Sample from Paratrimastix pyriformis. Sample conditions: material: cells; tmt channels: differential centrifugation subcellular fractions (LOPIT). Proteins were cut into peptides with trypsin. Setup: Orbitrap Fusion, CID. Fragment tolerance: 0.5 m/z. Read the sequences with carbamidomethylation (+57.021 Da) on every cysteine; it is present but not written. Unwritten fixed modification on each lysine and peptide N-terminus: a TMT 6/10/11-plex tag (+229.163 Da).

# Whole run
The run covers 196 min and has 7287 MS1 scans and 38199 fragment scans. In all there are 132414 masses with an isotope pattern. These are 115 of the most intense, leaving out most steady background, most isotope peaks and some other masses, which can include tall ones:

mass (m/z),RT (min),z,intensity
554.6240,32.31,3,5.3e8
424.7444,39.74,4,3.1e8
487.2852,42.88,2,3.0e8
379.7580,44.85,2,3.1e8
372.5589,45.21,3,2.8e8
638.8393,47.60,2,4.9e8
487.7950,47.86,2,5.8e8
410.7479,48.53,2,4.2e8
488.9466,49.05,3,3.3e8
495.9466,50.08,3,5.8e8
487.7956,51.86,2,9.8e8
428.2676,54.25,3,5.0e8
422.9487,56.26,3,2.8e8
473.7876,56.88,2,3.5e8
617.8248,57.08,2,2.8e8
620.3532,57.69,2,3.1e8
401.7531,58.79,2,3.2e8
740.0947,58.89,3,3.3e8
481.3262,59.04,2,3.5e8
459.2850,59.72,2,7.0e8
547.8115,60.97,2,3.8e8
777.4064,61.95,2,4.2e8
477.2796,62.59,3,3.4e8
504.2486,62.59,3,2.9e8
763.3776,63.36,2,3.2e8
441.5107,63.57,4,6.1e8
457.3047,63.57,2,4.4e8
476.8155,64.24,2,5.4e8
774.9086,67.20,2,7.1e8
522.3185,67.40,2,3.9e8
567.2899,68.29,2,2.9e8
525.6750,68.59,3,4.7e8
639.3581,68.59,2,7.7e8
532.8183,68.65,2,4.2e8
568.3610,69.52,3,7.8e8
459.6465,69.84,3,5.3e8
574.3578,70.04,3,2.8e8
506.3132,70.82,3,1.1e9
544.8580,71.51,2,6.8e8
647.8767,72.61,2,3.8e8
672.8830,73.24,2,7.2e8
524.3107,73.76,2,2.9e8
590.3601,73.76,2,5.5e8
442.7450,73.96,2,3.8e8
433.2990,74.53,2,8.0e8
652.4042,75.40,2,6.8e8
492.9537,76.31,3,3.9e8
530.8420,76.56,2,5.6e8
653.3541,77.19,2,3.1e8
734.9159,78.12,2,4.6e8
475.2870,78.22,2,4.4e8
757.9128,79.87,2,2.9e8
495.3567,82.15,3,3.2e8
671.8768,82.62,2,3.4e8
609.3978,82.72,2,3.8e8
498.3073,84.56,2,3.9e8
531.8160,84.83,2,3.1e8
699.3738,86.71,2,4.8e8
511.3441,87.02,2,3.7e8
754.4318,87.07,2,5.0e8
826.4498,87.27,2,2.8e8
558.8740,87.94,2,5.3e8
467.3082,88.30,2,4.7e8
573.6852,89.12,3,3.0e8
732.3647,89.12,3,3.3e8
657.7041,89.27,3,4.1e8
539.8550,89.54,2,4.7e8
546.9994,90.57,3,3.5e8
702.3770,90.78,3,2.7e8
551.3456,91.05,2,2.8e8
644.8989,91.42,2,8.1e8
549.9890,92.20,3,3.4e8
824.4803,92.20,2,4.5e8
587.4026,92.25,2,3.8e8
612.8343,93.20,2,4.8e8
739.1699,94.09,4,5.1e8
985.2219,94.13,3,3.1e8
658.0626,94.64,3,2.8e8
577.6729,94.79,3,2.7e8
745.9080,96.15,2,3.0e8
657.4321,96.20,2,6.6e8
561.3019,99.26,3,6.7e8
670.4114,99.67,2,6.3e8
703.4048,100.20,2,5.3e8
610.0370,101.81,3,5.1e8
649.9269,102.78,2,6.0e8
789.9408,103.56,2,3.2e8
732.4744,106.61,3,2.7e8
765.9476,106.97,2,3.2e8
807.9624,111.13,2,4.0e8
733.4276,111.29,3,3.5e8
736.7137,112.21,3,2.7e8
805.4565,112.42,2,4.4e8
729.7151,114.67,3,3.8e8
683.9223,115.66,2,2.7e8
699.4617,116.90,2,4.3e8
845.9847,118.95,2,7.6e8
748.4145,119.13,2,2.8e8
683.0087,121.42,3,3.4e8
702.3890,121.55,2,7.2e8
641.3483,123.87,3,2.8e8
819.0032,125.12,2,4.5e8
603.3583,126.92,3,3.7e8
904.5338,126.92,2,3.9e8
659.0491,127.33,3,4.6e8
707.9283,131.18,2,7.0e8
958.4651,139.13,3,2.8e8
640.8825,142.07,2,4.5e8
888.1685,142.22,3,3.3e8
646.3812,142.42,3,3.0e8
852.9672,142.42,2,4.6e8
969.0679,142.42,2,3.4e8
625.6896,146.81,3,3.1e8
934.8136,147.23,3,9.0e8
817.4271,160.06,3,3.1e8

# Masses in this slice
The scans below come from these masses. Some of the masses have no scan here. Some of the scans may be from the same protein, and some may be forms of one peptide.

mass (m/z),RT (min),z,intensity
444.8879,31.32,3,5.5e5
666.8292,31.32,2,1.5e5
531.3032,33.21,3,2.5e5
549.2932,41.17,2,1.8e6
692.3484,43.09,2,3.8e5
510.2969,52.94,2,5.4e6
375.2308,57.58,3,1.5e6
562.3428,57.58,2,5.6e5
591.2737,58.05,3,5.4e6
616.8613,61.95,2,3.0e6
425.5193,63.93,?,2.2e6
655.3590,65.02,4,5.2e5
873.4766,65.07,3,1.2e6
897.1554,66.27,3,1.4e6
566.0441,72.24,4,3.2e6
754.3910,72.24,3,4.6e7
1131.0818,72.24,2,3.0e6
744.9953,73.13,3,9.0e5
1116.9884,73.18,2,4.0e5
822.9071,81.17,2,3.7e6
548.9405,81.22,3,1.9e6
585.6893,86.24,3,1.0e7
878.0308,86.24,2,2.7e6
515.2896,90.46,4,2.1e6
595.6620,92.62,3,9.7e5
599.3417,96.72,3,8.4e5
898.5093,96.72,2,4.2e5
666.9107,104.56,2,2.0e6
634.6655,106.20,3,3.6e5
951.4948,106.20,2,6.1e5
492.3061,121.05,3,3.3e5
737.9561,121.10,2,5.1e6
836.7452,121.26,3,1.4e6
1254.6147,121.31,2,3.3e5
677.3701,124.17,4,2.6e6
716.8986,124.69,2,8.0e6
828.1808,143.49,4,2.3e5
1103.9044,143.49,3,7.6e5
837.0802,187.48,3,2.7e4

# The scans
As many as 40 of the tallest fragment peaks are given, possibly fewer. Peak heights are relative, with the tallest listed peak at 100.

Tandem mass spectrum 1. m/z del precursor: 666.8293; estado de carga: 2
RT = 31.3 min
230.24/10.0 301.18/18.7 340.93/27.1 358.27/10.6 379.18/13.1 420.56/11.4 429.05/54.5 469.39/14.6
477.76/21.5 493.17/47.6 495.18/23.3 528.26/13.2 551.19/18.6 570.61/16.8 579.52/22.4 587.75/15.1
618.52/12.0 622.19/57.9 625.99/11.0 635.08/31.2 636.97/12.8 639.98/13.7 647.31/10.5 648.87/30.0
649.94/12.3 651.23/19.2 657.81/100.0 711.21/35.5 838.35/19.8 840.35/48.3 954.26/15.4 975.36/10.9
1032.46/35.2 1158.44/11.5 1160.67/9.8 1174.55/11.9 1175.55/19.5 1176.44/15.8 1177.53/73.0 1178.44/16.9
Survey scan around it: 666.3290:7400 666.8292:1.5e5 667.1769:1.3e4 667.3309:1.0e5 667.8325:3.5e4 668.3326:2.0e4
Annotation: [(379.18, "y_3 +FGR"), (493.17, "y_4 +N"), (622.19, "y_5 +E"), (838.35, "y_7 +SE"), (975.36, "y_8 +H"), (1032.46, "y_9 +G"), (301.18, "b_1 +A"), (358.27, "b_2 +G"), (495.18, "b_3 +H"), (711.21, "b_5 +SE"), (840.35, "b_6 +E"), (954.26, "b_7 +N"), (477.76, "b_7++"), (551.19, "b_8++ +F"), (1158.44, "b_9 +G"), (657.81, "prec-H2O++")]
Call: AGHSEENFGR 99%

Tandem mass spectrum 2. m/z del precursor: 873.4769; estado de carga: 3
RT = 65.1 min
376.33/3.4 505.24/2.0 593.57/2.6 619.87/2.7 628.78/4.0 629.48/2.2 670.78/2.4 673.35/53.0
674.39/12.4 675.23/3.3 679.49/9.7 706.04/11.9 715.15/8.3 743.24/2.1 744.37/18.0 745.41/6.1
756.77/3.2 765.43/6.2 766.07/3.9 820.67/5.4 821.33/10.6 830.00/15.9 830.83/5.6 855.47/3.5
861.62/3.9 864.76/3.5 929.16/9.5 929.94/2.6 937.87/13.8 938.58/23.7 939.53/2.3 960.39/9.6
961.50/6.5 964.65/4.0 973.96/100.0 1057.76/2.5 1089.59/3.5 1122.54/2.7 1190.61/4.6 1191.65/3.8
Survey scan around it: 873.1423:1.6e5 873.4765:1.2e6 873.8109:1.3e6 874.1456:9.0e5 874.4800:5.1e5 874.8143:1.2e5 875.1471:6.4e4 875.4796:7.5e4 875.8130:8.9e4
Annotation: [(376.33, "y_1 +K"), (505.24, "y_2 +E"), (673.35, "y_4 +PA"), (744.37, "y_5 +A"), (960.39, "y_7 +SE"), (1089.59, "y_8 +E"), (1190.61, "y_9 +T"), (628.78, "b_8++"), (679.49, "b_9++ +T"), (715.15, "b_10++ +A"), (765.43, "b_11++ +T"), (830.00, "b_12++ +E"), (937.87, "b_14++ +SE"), (973.96, "b_15++ +A"), (1057.76, "b_17++ +PA"), (855.47, "y_6-H2O"), (706.04, "b_10-H2O++"), (929.16, "b_14-H2O++"), (821.33, "b_12-H2O++ or b_12-NH3++"), (674.39, "y_4 isotope"), (745.41, "y_5 isotope"), (961.50, "y_7 isotope"), (1191.65, "y_9 isotope")]
Call: KPAEEATATATESEAPAEK 99%

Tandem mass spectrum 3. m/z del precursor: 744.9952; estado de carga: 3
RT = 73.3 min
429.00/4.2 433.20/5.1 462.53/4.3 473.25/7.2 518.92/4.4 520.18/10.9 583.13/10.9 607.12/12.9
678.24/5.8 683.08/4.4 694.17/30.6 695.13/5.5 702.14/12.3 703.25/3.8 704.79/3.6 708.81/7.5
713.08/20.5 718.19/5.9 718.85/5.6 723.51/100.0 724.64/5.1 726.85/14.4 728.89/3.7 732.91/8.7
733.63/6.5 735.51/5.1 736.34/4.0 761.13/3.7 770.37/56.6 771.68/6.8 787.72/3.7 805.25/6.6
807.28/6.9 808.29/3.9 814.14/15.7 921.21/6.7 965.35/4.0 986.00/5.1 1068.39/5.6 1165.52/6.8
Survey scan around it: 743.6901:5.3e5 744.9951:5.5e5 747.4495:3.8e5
Annotation: [(520.18, "y_4"), (607.12, "y_5 +S"), (694.17, "y_6 +S"), (807.28, "y_7 +L"), (921.21, "y_8 +N"), (1068.39, "y_9 +F"), (718.19, "b_4"), (805.25, "b_5 +S"), (1165.52, "b_8 +CAE"), (583.13, "b_8++"), (770.37, "b_11++ +FNL"), (814.14, "b_12++ +S"), (704.79, "b_10-H2O++"), (695.13, "y_6 isotope"), (808.29, "y_7 isotope")]
Call: ACEQSCAEFNLSSSEER 99%

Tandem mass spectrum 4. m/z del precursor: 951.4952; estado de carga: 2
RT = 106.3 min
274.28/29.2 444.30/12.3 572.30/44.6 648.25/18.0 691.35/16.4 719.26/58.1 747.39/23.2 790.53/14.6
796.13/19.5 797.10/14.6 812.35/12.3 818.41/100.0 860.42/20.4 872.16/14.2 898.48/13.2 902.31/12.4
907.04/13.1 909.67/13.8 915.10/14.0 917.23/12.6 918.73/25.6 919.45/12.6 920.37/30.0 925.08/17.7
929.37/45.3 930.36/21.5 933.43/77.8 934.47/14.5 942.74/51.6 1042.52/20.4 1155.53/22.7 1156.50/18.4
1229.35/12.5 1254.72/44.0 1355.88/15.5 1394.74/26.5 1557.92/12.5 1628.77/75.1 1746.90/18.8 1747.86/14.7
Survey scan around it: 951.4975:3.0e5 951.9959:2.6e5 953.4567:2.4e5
Annotation: [(274.28, "y_2 +VR"), (648.25, "y_6"), (747.39, "y_7 +V"), (860.42, "y_8 +L"), (1394.74, "y_13"), (1557.92, "y_14 +Y"), (929.37, "b_6"), (1042.52, "b_7 +L"), (1155.53, "b_8 +L"), (1254.72, "b_9 +V"), (1355.88, "b_10 +T"), (1628.77, "b_13 +GTD"), (942.74, "prec-H2O++"), (930.36, "b_6 isotope"), (1156.50, "b_8 isotope")]
Call: DYSGNYLLVTGTDVR 99%

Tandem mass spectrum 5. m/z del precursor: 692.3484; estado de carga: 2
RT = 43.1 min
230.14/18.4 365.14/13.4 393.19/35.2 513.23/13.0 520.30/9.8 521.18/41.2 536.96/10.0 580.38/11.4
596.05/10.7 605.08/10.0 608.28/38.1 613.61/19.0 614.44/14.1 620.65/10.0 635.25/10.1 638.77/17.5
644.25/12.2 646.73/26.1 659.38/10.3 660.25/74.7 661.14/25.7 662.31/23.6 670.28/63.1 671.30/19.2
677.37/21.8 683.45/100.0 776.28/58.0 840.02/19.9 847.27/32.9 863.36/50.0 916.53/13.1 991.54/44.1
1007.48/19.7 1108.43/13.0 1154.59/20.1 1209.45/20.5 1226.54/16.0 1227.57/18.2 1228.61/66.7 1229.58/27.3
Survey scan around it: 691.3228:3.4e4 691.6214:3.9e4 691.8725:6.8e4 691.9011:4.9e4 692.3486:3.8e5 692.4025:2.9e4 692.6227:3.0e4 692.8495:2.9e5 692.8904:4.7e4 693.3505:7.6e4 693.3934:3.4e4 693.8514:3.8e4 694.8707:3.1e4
Annotation: [(536.96, "y_4"), (776.28, "y_7 +PAA"), (863.36, "y_8 +S"), (991.54, "y_9 +Q"), (393.19, "b_1 +Y"), (521.18, "b_2 +Q"), (847.27, "b_6"), (1007.48, "b_7 +C"), (1108.43, "b_8 +T"), (1209.45, "b_9 +T"), (520.30, "y_4-NH3"), (365.14, "a_1"), (580.38, "a_3"), (677.37, "a_4"), (608.28, "y_5 or b_3"), (683.45, "prec-H2O++")]
Call: YQSPAACTTR 99%

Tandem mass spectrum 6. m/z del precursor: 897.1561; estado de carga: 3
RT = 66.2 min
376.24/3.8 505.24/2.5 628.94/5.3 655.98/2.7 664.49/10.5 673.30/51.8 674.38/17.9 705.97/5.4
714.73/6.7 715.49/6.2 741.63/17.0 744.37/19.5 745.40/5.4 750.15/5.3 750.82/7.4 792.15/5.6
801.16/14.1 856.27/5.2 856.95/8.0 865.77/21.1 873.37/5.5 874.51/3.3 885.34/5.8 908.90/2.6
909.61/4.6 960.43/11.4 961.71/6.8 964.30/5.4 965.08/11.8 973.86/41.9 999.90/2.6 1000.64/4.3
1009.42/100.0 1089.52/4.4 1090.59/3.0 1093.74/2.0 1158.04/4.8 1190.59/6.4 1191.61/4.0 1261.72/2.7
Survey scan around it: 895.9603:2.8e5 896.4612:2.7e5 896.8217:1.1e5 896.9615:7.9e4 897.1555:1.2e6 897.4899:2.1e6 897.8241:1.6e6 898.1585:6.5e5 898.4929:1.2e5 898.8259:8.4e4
Against scan 2, the neutral mass is about 71.04 Da heavier. The peaks in common include that scan's y_1, y_2, y_4, y_5, y_7, y_8 and y_9. Moved by the same mass, divided by the ion's charge: scan 2's b_8++ to 664.49 (b_9++ here), b_11++ to 801.16 (b_12++ here), b_12++ to 865.77 (b_13++ here), b_14++ to 973.86 (b_15++ here), b_15++ to 1009.42 (b_16++ here).
Annotation: [(376.24, "y_1 +K"), (505.24, "y_2 +E"), (673.30, "y_4 +PA"), (744.37, "y_5 +A"), (873.37, "y_6 +E"), (960.43, "y_7 +S"), (1089.52, "y_8 +E"), (1190.59, "y_9 +T"), (1261.72, "y_10 +A"), (628.94, "b_8++"), (664.49, "b_9++ +A"), (801.16, "b_12++ +TAT"), (865.77, "b_13++ +E"), (908.90, "b_14++ +S"), (973.86, "b_15++ +E"), (1009.42, "b_16++ +A"), (1158.04, "b_19++ +PAE"), (705.97, "b_10-H2O++"), (741.63, "b_11-H2O++"), (856.95, "b_13-NH3++ or b_13-H2O++"), (674.38, "y_4 isotope"), (745.40, "y_5 isotope"), (874.51, "y_6 isotope"), (1090.59, "y_8 isotope"), (1191.61, "y_9 isotope")]
Call: AKPAEEATATATESEAPAEK 99%

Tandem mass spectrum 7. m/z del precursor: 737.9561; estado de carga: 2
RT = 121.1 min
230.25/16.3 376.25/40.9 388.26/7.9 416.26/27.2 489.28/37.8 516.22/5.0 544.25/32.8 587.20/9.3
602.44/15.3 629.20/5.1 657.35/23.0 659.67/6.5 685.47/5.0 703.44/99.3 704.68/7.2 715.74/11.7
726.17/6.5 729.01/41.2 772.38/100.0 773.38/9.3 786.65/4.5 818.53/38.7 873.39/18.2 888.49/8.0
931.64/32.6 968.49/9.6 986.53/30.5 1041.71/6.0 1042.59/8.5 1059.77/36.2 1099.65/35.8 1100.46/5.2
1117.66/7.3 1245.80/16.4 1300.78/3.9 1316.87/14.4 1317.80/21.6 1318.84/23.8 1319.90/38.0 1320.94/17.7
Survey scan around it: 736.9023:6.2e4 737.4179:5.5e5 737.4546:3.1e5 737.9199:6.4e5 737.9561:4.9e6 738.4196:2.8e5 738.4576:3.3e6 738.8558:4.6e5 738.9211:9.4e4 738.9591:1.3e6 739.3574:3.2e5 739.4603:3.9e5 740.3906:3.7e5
Annotation: [(376.25, "y_1 +K"), (489.28, "y_2 +I"), (602.44, "y_3 +I"), (703.44, "y_4 +T"), (818.53, "y_5 +D"), (931.64, "y_6 +L"), (1059.77, "y_7 +Q"), (416.26, "b_1 +W"), (544.25, "b_2 +Q"), (657.35, "b_3 +L"), (772.38, "b_4 +D"), (873.39, "b_5 +T"), (986.53, "b_6 +I"), (1099.65, "b_7 +I"), (685.47, "y_4-H2O"), (1041.71, "y_7-H2O"), (1042.59, "y_7-NH3"), (968.49, "b_6-H2O"), (388.26, "a_1"), (516.22, "a_2"), (729.01, "prec-H2O++"), (773.38, "b_4 isotope"), (1100.46, "b_7 isotope")]
Call: WQLDTIIK 99%

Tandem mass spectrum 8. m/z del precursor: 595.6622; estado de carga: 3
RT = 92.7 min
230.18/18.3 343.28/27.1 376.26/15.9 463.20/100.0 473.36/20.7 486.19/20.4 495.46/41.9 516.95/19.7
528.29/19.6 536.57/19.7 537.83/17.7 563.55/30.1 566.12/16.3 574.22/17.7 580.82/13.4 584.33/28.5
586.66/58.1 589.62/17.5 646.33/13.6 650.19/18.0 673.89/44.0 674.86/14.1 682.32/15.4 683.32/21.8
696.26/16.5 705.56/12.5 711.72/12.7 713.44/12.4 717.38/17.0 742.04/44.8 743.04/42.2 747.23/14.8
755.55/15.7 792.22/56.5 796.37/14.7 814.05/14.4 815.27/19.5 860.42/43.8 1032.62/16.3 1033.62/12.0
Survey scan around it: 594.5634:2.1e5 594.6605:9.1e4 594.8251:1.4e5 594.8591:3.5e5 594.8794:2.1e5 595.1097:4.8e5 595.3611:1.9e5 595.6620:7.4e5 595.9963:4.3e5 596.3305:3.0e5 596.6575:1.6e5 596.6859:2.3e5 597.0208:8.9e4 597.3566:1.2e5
Annotation: [(486.19, "y_4"), (646.33, "y_5 +C"), (747.23, "y_6 +T"), (860.42, "y_7 +L"), (536.57, "y_9++ +PD"), (586.66, "y_10++ +V"), (713.44, "b_4"), (463.20, "b_6++ +PD"), (650.19, "b_9++ +LTC"), (755.55, "b_11++ +PL"), (696.26, "b_4-NH3"), (589.62, "prec-H2O+++")]
Call: RMPVPDLTCPLTR 99%

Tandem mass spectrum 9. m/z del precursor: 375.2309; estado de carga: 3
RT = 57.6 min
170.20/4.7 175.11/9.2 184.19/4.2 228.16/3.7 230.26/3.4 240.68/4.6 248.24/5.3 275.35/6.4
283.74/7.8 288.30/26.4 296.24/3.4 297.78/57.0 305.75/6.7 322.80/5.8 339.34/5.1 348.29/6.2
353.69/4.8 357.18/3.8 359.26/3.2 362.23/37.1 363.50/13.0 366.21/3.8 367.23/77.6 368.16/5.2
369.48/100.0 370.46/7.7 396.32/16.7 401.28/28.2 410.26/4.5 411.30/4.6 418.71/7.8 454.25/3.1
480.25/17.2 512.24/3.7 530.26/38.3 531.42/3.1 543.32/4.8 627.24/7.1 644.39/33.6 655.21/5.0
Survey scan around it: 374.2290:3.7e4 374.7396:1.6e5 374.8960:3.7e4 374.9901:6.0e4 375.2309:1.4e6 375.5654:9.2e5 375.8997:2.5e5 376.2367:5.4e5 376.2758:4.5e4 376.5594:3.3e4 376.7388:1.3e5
Annotation: [(175.11, "y_1 +R"), (288.30, "y_2 +L"), (401.28, "y_3 +L"), (530.26, "y_4 +E"), (644.39, "y_5 +N"), (322.80, "y_5++"), (367.23, "b_1 +H"), (480.25, "b_2 +I"), (240.68, "b_2++"), (297.78, "b_3++ +N"), (362.23, "b_4++ +E"), (418.71, "b_5++ +L"), (369.48, "prec-H2O+++"), (368.16, "b_1 isotope"), (531.42, "y_4 isotope")]
Call: HINELLR 99%

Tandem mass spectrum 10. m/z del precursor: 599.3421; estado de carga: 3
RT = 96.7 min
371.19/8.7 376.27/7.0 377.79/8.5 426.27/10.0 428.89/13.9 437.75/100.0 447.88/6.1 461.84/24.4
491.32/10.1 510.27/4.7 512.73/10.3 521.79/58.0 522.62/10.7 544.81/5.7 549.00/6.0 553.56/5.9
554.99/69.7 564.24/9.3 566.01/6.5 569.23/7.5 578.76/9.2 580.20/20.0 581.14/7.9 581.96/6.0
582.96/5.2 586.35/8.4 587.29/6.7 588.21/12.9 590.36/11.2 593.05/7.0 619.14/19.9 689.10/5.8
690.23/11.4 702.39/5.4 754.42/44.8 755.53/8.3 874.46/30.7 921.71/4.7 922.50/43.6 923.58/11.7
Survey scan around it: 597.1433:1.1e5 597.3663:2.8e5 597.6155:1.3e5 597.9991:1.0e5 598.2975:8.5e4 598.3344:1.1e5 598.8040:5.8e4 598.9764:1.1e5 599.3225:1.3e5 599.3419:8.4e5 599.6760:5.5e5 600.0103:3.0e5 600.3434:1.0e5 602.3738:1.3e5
Annotation: [(491.32, "y_2 +KD"), (690.23, "y_4 +AQ"), (874.46, "y_6 +PS"), (437.75, "y_6++"), (521.79, "y_8++ +PA"), (586.35, "b_3 +LWG"), (754.42, "b_5 +PA"), (377.79, "b_5++"), (426.27, "b_6++ +P"), (922.50, "b_7 +A"), (461.84, "b_7++"), (510.27, "b_8++ +P"), (428.89, "y_6-H2O++"), (512.73, "y_8-H2O++"), (544.81, "b_9-H2O++"), (755.53, "b_5 isotope"), (923.58, "b_7 isotope")]
Call: LWGPAPAPSAQKD 99%

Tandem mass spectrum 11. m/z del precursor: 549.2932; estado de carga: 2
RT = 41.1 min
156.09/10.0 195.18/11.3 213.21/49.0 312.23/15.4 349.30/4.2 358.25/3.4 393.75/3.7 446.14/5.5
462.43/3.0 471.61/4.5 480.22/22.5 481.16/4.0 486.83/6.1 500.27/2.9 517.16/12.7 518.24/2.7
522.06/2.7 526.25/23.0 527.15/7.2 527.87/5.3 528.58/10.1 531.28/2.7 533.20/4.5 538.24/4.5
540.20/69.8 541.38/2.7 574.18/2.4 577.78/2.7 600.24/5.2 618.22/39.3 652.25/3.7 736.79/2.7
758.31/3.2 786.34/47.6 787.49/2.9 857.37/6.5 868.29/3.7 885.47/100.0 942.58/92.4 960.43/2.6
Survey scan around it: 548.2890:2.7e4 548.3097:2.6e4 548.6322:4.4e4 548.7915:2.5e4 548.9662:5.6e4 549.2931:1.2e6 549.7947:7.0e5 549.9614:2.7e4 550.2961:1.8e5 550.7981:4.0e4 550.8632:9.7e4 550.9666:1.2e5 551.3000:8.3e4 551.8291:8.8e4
Annotation: [(156.09, "y_1 +H"), (213.21, "y_2 +G"), (312.23, "y_3 +V"), (480.22, "y_5 +PA"), (652.25, "y_7 +AT"), (446.14, "b_2 +SE"), (517.16, "b_3 +A"), (618.22, "b_4 +T"), (786.34, "b_6 +PA"), (885.47, "b_7 +V"), (942.58, "b_8 +G"), (195.18, "y_2-H2O"), (600.24, "b_4-H2O"), (758.31, "a_6"), (857.37, "a_7"), (540.20, "prec-H2O++"), (481.16, "y_5 isotope"), (518.24, "b_3 isotope"), (787.49, "b_6 isotope")]
Call: SEATPAVGH 99%

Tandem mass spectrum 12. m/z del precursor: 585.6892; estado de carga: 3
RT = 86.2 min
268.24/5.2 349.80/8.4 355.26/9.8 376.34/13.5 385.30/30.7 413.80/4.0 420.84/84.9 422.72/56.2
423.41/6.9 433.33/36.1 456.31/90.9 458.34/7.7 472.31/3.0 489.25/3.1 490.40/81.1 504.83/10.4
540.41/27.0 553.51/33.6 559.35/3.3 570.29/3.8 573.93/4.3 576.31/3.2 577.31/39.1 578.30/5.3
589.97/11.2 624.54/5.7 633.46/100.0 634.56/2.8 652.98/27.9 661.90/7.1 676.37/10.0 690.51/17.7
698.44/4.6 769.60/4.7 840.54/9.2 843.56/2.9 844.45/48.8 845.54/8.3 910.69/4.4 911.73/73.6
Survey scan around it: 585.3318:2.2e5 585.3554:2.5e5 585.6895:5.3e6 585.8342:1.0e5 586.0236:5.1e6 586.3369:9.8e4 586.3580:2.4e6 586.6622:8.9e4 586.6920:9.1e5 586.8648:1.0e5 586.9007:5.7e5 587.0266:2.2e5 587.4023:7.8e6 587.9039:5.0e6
Annotation: [(376.34, "y_1 +K"), (433.33, "y_2 +G"), (490.40, "y_3 +G"), (577.31, "y_4 +S"), (676.37, "y_5 +V"), (844.45, "y_7 +PA"), (458.34, "y_8++ +A"), (570.29, "b_4"), (698.44, "b_6 +AG"), (349.80, "b_6++"), (769.60, "b_7 +A"), (840.54, "b_8 +A"), (420.84, "b_8++"), (911.73, "b_9 +A"), (456.31, "b_9++"), (504.83, "b_10++ +P"), (540.41, "b_11++ +A"), (589.97, "b_12++ +V"), (633.46, "b_13++ +S"), (661.90, "b_14++ +G"), (690.51, "b_15++ +G"), (472.31, "y_3-H2O"), (559.35, "y_4-H2O"), (652.98, "b_14-H2O++"), (578.30, "y_4 isotope"), (845.54, "y_7 isotope")]
Call: VAAVAGAAAPAVSGGK 99%

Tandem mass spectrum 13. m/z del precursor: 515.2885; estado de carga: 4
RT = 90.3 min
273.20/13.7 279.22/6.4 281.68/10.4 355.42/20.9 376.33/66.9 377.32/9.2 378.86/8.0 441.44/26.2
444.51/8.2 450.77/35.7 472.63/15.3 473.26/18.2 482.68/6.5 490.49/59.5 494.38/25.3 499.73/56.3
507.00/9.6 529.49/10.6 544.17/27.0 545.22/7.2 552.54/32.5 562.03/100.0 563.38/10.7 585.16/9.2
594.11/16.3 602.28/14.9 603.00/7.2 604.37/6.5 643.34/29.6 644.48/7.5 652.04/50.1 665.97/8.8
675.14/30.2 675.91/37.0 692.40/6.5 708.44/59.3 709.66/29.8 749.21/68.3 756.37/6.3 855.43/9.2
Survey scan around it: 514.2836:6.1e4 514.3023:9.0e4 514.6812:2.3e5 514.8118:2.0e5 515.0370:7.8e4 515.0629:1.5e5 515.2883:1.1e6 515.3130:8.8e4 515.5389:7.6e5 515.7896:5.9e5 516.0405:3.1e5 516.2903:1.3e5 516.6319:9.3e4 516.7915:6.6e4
Annotation: [(376.33, "y_1 +K"), (281.68, "y_2++ +W"), (355.42, "y_3++ +F"), (602.28, "y_7++"), (652.04, "y_8++ +V"), (708.44, "y_9++ +L"), (529.49, "y_11+++ +AV"), (473.26, "b_3 +GAD"), (544.17, "b_4 +A"), (643.34, "b_5 +V"), (756.37, "b_6 +L"), (378.86, "b_6++"), (594.11, "b_10++"), (675.14, "b_11++ +Y"), (450.77, "b_11+++"), (749.21, "b_12++ +F"), (499.73, "b_12+++"), (692.40, "y_3-NH3"), (855.43, "b_7 or y_4-NH3"), (377.32, "y_1 isotope"), (644.48, "b_5 isotope")]
Call: GADAVLVHHGYFWK 99%

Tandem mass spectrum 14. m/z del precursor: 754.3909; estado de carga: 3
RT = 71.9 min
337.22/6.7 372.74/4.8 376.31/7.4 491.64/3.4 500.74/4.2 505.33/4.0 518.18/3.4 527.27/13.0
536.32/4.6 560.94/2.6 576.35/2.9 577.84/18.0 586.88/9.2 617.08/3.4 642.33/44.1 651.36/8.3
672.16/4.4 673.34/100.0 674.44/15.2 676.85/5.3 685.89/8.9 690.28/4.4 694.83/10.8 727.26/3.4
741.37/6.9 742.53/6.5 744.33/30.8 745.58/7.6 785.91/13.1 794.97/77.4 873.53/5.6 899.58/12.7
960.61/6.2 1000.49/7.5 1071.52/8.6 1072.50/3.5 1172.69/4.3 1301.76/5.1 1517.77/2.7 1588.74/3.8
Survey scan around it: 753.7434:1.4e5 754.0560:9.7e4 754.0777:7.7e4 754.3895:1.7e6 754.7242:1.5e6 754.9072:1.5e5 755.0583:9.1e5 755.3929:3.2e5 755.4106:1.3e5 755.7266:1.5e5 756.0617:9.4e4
Against scan 2, this peptide measures about 357.26 Da lighter. Recurring here: that scan's y_1, y_2, y_4, y_5 and y_7. Moved by the same mass, divided by the ion's charge: that scan's b_12++ to 651.36 (b_11++ here), b_15++ to 794.97 (b_14++ here).
Annotation: [(376.31, "y_1 +K"), (505.33, "y_2 +E"), (576.35, "y_3 +A"), (673.34, "y_4 +P"), (337.22, "y_4++"), (744.33, "y_5 +A"), (372.74, "y_5++"), (873.53, "y_6 +E"), (960.61, "y_7 +S"), (527.27, "b_3 +PAE"), (727.26, "b_5 +EA"), (899.58, "b_7 +TA"), (1000.49, "b_8 +T"), (1071.52, "b_9 +A"), (1172.69, "b_10 +T"), (1301.76, "b_11 +E"), (651.36, "b_11++"), (694.83, "b_12++ +S"), (1517.77, "b_13 +E"), (1588.74, "b_14 +A"), (794.97, "b_14++"), (577.84, "b_10-H2O++"), (642.33, "b_11-H2O++"), (685.89, "b_12-H2O++"), (785.91, "b_14-H2O++"), (586.88, "b_10++ or y_9-H2O++"), (674.44, "y_4 isotope")]
Call: PAEEATATATESEAPAEK 99%

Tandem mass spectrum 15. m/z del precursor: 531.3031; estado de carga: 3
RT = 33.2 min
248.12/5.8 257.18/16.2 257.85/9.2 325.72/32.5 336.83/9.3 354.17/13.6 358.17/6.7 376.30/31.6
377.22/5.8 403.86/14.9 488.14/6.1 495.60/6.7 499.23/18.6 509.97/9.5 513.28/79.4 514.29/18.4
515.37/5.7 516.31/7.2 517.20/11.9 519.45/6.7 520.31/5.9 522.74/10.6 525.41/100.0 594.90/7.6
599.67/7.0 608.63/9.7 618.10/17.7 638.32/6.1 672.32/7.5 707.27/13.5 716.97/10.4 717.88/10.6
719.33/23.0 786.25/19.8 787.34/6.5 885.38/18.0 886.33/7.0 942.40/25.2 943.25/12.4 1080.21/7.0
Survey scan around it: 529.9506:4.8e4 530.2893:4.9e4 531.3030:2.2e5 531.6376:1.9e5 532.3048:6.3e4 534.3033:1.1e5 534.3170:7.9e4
Compared with scan 11, the neutral mass is about 494.32 Da heavier. Recurring here: that scan's b_3, b_4, b_6, b_7 and b_8. Shifted by that mass: that scan's y_2 to 707.27 (y_4 here).
Annotation: [(376.30, "y_1 +K"), (513.28, "y_2 +H"), (257.18, "y_2++"), (707.27, "y_4 +GH"), (354.17, "y_4++"), (403.86, "y_5++ +V"), (638.32, "y_10++"), (517.20, "b_3 +SEA"), (618.10, "b_4 +T"), (786.25, "b_6 +PA"), (885.38, "b_7 +V"), (942.40, "b_8 +G"), (608.63, "b_10++ +HH"), (499.23, "b_3-H2O"), (599.67, "b_10-H2O++"), (325.72, "y_7+++ or y_3++"), (525.41, "prec-H2O+++"), (377.22, "y_1 isotope"), (514.29, "y_2 isotope"), (787.34, "b_6 isotope"), (886.33, "b_7 isotope"), (943.25, "b_8 isotope")]
Call: SEATPAVGHHK 99%

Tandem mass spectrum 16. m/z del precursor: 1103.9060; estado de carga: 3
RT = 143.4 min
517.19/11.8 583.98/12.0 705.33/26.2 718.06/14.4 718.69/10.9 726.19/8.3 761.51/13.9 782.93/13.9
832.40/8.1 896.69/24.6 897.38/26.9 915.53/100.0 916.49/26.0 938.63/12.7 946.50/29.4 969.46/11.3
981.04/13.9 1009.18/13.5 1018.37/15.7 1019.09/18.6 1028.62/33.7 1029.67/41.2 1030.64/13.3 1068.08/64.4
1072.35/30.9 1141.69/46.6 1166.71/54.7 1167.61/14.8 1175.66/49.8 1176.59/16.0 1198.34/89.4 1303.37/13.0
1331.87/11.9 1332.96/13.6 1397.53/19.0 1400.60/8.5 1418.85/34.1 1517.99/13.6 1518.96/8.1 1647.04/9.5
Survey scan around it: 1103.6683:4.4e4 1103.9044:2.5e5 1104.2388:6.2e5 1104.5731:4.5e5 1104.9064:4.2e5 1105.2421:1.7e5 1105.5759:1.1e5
Annotation: [(705.33, "y_6"), (915.53, "y_8 +PL"), (1028.62, "y_9 +L"), (1175.66, "y_10 +F"), (1331.87, "y_12 +GV"), (1418.85, "y_13 +S"), (1517.99, "y_14 +V"), (1647.04, "y_15 +E"), (1072.35, "y_20++"), (1397.53, "y_26++"), (517.19, "b_3 +GDD"), (1029.67, "b_8"), (1166.71, "b_9 +H"), (583.98, "b_9++"), (718.69, "b_12++ +PGD"), (782.93, "b_13++ +E"), (832.40, "b_14++ +V"), (946.50, "b_16++ +EV"), (1018.37, "b_18++ +SG"), (1068.08, "b_19++ +V"), (1198.34, "b_21++ +FL"), (1303.37, "b_23++ +PL"), (981.04, "b_17-H2O++"), (897.38, "b_15++ or y_8-H2O"), (1030.64, "b_8 isotope"), (1167.61, "b_9 isotope"), (1176.59, "y_10 isotope"), (1518.96, "y_14 isotope")]
Call: GDDLTGQLHPGDEVEVSGVFLPLPQTGFR 99%

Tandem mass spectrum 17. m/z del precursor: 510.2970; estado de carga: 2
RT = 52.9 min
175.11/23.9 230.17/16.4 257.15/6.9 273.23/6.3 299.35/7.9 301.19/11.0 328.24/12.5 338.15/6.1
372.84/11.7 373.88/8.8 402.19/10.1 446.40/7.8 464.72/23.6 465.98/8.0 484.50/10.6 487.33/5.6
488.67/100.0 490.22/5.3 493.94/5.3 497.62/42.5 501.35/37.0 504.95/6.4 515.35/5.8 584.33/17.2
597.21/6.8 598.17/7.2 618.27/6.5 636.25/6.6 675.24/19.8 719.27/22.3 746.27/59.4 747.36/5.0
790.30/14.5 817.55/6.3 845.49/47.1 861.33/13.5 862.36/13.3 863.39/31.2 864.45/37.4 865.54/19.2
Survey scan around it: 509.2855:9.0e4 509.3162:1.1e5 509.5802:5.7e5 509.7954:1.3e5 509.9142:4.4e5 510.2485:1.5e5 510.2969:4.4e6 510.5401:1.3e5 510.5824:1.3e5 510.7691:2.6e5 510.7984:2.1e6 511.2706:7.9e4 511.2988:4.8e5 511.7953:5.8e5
Annotation: [(175.11, "y_1 +R"), (618.27, "y_5"), (719.27, "y_6 +T"), (301.19, "b_1 +A"), (402.19, "b_2 +T"), (515.35, "b_3 +L"), (675.24, "b_4 +C"), (746.27, "b_5 +A"), (845.49, "b_6 +V"), (257.15, "y_2-NH3"), (328.24, "y_3-NH3"), (273.23, "a_1"), (487.33, "a_3"), (817.55, "a_6"), (501.35, "prec-H2O++"), (747.36, "b_5 isotope")]
Call: ATLCAVR 99%

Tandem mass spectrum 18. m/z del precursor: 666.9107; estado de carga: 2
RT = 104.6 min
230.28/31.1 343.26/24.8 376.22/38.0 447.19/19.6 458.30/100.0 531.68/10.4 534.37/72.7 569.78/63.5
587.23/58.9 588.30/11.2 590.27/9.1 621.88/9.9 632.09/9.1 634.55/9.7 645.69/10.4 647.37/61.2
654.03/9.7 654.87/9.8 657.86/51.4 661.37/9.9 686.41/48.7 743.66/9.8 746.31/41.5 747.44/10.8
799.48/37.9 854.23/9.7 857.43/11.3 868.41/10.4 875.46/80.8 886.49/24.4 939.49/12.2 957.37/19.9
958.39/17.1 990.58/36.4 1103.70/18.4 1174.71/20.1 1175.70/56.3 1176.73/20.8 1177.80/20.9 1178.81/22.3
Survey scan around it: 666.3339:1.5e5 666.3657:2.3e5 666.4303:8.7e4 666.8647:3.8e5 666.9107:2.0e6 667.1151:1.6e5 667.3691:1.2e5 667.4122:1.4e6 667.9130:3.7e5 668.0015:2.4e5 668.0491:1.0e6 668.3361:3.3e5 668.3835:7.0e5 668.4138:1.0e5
Annotation: [(376.22, "y_1 +K"), (447.19, "y_2 +A"), (534.37, "y_3 +S"), (647.37, "y_4 +L"), (746.31, "y_5 +V"), (875.46, "y_6 +E"), (990.58, "y_7 +D"), (343.26, "b_1 +L"), (458.30, "b_2 +D"), (587.23, "b_3 +E"), (686.41, "b_4 +V"), (799.48, "b_5 +L"), (886.49, "b_6 +S"), (957.37, "b_7 +A"), (857.43, "y_6-H2O"), (868.41, "b_6-H2O"), (939.49, "b_7-H2O"), (657.86, "prec-H2O++"), (588.30, "b_3 isotope"), (747.44, "y_5 isotope")]
Call: LDEVLSAK 99%

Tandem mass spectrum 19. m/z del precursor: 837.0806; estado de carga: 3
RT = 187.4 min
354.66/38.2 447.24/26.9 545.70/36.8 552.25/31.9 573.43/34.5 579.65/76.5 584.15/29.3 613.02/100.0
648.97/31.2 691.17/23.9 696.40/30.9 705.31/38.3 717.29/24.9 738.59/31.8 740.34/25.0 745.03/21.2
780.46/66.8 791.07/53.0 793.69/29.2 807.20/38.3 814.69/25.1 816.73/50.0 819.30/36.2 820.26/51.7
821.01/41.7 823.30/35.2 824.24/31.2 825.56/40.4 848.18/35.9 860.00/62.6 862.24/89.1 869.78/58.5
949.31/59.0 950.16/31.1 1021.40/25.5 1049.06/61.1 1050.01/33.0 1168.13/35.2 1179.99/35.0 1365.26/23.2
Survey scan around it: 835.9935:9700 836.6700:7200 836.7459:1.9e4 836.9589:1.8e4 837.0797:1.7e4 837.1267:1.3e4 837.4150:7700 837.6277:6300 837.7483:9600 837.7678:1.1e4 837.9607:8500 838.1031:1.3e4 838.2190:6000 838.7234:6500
Annotation: [(791.07, "y_7"), (862.24, "y_8 +A"), (949.31, "y_9 +S"), (648.97, "y_12++ +YLA"), (745.03, "b_11++"), (780.46, "b_12++ +A"), (814.69, "b_13-H2O++"), (950.16, "y_9 isotope")]
Call: TLSFSENGFYLASASNDNSVR via the M+1 peak 55%

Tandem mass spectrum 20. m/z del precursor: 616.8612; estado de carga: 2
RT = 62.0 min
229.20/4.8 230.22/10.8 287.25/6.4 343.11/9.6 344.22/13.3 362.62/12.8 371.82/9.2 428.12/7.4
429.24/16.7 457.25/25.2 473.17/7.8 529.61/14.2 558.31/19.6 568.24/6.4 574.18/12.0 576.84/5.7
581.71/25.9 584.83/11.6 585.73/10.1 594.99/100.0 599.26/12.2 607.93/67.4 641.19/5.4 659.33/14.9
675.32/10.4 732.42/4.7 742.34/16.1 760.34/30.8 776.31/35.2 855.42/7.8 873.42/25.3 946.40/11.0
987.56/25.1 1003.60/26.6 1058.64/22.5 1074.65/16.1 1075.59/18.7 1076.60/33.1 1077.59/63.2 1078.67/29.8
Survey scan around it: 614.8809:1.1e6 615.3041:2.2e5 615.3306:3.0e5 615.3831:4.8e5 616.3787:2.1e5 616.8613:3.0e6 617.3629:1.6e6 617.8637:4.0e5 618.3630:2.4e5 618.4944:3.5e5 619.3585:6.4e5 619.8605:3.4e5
Annotation: [(473.17, "y_4"), (574.18, "y_5 +T"), (675.32, "y_6 +T"), (776.31, "y_7 +T"), (946.40, "y_9 +GI"), (287.25, "b_1 +G"), (344.22, "b_2 +G"), (457.25, "b_3 +I"), (558.31, "b_4 +T"), (659.33, "b_5 +T"), (760.34, "b_6 +T"), (873.42, "b_7 +L"), (987.56, "b_8 +N"), (1058.64, "b_9 +A"), (229.20, "y_2-NH3"), (343.11, "y_3-NH3"), (641.19, "b_5-H2O"), (742.34, "b_6-H2O"), (855.42, "b_7-H2O"), (429.24, "a_3"), (732.42, "a_6"), (607.93, "prec-H2O++")]
Call: GGITTTLNAR 99%

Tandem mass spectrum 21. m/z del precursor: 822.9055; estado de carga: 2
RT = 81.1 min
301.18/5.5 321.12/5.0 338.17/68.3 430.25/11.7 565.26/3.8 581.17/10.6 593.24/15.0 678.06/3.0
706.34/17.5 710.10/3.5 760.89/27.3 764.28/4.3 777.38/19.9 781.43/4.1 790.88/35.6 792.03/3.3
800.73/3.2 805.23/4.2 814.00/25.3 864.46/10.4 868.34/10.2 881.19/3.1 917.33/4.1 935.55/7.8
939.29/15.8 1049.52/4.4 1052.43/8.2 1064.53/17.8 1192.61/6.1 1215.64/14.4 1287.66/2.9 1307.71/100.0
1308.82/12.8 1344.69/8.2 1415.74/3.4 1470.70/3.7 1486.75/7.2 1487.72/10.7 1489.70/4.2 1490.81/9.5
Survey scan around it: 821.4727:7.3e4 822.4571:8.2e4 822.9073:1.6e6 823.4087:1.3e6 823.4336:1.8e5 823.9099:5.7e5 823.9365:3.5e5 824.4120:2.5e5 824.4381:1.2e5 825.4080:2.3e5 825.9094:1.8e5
Annotation: [(338.17, "y_2 +YR"), (581.17, "y_4 +QD"), (781.43, "y_6 +AE"), (868.34, "y_7 +S"), (939.29, "y_8 +A"), (1052.43, "y_9 +L"), (1215.64, "y_10 +Y"), (1344.69, "y_11 +E"), (301.18, "b_1 +A"), (430.25, "b_2 +E"), (593.24, "b_3 +Y"), (706.34, "b_4 +L"), (777.38, "b_5 +A"), (864.46, "b_6 +S"), (935.55, "b_7 +A"), (1064.53, "b_8 +E"), (1192.61, "b_9 +Q"), (1307.71, "b_10 +D"), (1470.70, "b_11 +Y"), (321.12, "y_2-NH3"), (764.28, "y_6-NH3"), (565.26, "a_3"), (814.00, "prec-H2O++"), (1308.82, "b_10 isotope")]
Call: AEYLASAEQDYR 99%

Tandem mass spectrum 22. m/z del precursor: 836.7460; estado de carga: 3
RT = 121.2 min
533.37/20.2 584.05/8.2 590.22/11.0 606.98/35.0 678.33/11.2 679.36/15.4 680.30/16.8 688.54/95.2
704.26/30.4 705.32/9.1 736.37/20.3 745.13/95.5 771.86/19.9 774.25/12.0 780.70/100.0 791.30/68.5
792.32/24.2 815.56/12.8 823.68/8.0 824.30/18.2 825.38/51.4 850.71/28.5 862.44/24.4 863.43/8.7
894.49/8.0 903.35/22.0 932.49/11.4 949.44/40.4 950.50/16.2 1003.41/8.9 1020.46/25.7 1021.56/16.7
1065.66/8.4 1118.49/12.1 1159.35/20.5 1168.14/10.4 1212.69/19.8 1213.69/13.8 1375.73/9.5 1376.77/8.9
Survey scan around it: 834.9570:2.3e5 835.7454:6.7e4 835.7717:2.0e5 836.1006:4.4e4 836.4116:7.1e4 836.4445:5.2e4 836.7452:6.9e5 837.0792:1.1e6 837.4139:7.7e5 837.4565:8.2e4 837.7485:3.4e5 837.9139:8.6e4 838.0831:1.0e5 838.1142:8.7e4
Annotation: [(590.22, "y_5"), (704.26, "y_6 +N"), (791.30, "y_7 +S"), (862.44, "y_8 +A"), (949.44, "y_9 +S"), (1020.46, "y_10 +A"), (678.33, "b_4"), (894.49, "b_6 +SE"), (1212.69, "b_9 +NGF"), (606.98, "b_9++"), (1375.73, "b_10 +Y"), (688.54, "b_10++"), (745.13, "b_11++ +L"), (780.70, "b_12++ +A"), (824.30, "b_13++ +S"), (903.35, "b_15++ +AS"), (1118.49, "b_19++"), (774.25, "y_7-NH3"), (932.49, "y_9-NH3"), (1003.41, "y_10-NH3"), (679.36, "b_10-H2O++"), (850.71, "b_14-H2O++"), (1065.66, "b_8 or b_18-H2O++"), (705.32, "y_6 isotope"), (792.32, "y_7 isotope"), (863.43, "y_8 isotope"), (950.50, "y_9 isotope"), (1021.56, "y_10 isotope"), (1213.69, "b_9 isotope"), (1376.77, "b_10 isotope")]
Call: TLSFSENGFYLASASNDNSVR 99%

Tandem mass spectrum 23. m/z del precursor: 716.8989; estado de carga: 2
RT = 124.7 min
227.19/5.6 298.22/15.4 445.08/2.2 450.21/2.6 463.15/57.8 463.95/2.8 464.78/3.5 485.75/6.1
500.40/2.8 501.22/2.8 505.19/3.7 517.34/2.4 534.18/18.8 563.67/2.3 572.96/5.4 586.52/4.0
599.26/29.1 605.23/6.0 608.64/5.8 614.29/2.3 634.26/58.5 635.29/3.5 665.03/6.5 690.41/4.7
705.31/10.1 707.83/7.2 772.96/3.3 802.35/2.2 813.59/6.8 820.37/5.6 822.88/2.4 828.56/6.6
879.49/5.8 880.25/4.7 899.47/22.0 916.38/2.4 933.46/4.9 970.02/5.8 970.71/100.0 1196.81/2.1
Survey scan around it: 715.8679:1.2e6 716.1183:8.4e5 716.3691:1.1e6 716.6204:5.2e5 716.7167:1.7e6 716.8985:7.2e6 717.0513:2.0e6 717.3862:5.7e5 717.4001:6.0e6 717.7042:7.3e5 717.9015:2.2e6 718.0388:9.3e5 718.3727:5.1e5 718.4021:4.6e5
Annotation: [(463.15, "y_4"), (534.18, "y_5 +A"), (605.23, "y_6 +A"), (916.38, "y_9 +PTL"), (517.34, "b_3 +TVS"), (614.29, "b_4 +P"), (828.56, "b_6 +TL"), (899.47, "b_7 +A"), (970.71, "b_8 +A"), (445.08, "y_4-H2O"), (707.83, "prec-H2O++")]
Call: TVSPTLAAPEAF 99%

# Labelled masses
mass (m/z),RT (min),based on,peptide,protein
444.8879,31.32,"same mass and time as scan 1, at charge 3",AGHSEENFGR,DNA helicase (A0ABQ8UJ77)
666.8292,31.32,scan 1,AGHSEENFGR,DNA helicase (A0ABQ8UJ77)
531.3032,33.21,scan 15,SEATPAVGHHK,Response regulator (A0ABQ8UH70)
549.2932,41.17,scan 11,SEATPAVGH,Response regulator (A0ABQ8UH70)
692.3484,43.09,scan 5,YQSPAACTTR,Transcriptional repressor protein-related (A0ABQ8UC19)
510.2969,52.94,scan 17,ATLCAVR,AP-1 complex subunit gamma (A0ABQ8UI29)
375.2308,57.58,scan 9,HINELLR,Component of dynein regulatory complex (A0ABQ8UIJ5)
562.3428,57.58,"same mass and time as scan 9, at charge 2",HINELLR,Component of dynein regulatory complex (A0ABQ8UIJ5)
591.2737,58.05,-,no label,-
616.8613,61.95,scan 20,GGITTTLNAR,DNA helicase (A0ABQ8UJ77)
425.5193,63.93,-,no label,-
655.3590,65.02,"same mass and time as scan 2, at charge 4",KPAEEATATATESEAPAEK,Response regulator (A0ABQ8UH70)
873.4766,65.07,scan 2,KPAEEATATATESEAPAEK,Response regulator (A0ABQ8UH70)
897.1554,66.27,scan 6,AKPAEEATATATESEAPAEK,Response regulator (A0ABQ8UH70)
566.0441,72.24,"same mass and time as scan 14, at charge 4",PAEEATATATESEAPAEK,Response regulator (A0ABQ8UH70)
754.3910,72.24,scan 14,PAEEATATATESEAPAEK,Response regulator (A0ABQ8UH70)
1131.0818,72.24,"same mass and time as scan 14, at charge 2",PAEEATATATESEAPAEK,Response regulator (A0ABQ8UH70)
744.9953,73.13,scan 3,ACEQSCAEFNLSSSEER,Root hair defective 3 GTP-binding protein (RHD3) (A0ABQ8UCS2)
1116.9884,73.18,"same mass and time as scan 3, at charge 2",ACEQSCAEFNLSSSEER,Root hair defective 3 GTP-binding protein (RHD3) (A0ABQ8UCS2)
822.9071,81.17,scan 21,AEYLASAEQDYR,Root hair defective 3 GTP-binding protein (RHD3) (A0ABQ8UCS2)
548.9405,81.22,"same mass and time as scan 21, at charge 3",AEYLASAEQDYR,Root hair defective 3 GTP-binding protein (RHD3) (A0ABQ8UCS2)
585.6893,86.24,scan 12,VAAVAGAAAPAVSGGK,AP-1 complex subunit gamma (A0ABQ8UI29)
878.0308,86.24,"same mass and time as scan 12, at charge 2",VAAVAGAAAPAVSGGK,AP-1 complex subunit gamma (A0ABQ8UI29)
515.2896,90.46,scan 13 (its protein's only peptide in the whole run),GADAVLVHHGYFWK,GTP cyclohydrolase 1 type 2 (A0ABQ8UP69) (rests on one peptide)
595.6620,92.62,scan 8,RMPVPDLTCPLTR,AP-1 complex subunit gamma (A0ABQ8UI29)
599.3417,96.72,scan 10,LWGPAPAPSAQKD,Pre-mRNA-processing factor 19 (A0ABQ8UQH0)
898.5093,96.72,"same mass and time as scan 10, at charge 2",LWGPAPAPSAQKD,Pre-mRNA-processing factor 19 (A0ABQ8UQH0)
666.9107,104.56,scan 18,LDEVLSAK,Component of dynein regulatory complex (A0ABQ8UIJ5)
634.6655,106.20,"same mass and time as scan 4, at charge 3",DYSGNYLLVTGTDVR,Pre-mRNA-processing factor 19 (A0ABQ8UQH0)
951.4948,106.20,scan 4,DYSGNYLLVTGTDVR,Pre-mRNA-processing factor 19 (A0ABQ8UQH0)
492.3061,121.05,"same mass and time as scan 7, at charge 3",WQLDTIIK,AP-1 complex subunit gamma (A0ABQ8UI29)
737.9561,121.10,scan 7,WQLDTIIK,AP-1 complex subunit gamma (A0ABQ8UI29)
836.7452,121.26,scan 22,TLSFSENGFYLASASNDNSVR,Pre-mRNA-processing factor 19 (A0ABQ8UQH0)
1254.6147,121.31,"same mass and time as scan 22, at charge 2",TLSFSENGFYLASASNDNSVR,Pre-mRNA-processing factor 19 (A0ABQ8UQH0)
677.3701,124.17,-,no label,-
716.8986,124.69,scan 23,TVSPTLAAPEAF,Pre-mRNA-processing factor 19 (A0ABQ8UQH0)
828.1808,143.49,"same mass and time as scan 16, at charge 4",GDDLTGQLHPGDEVEVSGVFLPLPQTGFR,DNA helicase (A0ABQ8UJ77)
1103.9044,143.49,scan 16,GDDLTGQLHPGDEVEVSGVFLPLPQTGFR,DNA helicase (A0ABQ8UJ77)
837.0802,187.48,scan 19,TLSFSENGFYLASASNDNSVR via the M+1 peak (uncertain),"Pre-mRNA-processing factor 19 (A0ABQ8UQH0), if the peptide is right"

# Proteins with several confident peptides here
- Scans 1, 16 and 20: 3 peptides of DNA helicase (PAPYR_6963, A0ABQ8UJ77). These scans cover residues 198-226, 414-423 and 636-645 of its 668 residues.
- Scans 2, 6, 11, 14 and 15: 5 peptides of Response regulator (PAPYR_5557, A0ABQ8UH70). These scans cover residues 2668-2687 and 2697-2707 of its 2758 residues.
- Scans 3 and 21: 2 peptides of Root hair defective 3 GTP-binding protein (RHD3) (PAPYR_8144, A0ABQ8UCS2). These scans cover residues 80-96 and 264-275 of its 1841 residues.
- Scans 4, 10, 22 and 23: 4 peptides of Pre-mRNA-processing factor 19 (PAPYR_1961, A0ABQ8UQH0). These scans cover residues 146-157, 353-373, 404-418 and 461-473 of its 473 residues. Scan 19 may belong here too.
- Scans 7, 8, 12 and 17: 4 peptides of AP-1 complex subunit gamma (PAPYR_5154, A0ABQ8UI29). These scans cover residues 180-186, 458-465, 512-527 and 658-670 of its 689 residues.
- Scans 9 and 18: 2 peptides of Component of dynein regulatory complex (PAPYR_5113, A0ABQ8UIJ5). These scans cover residues 242-248 and 536-543 of its 604 residues.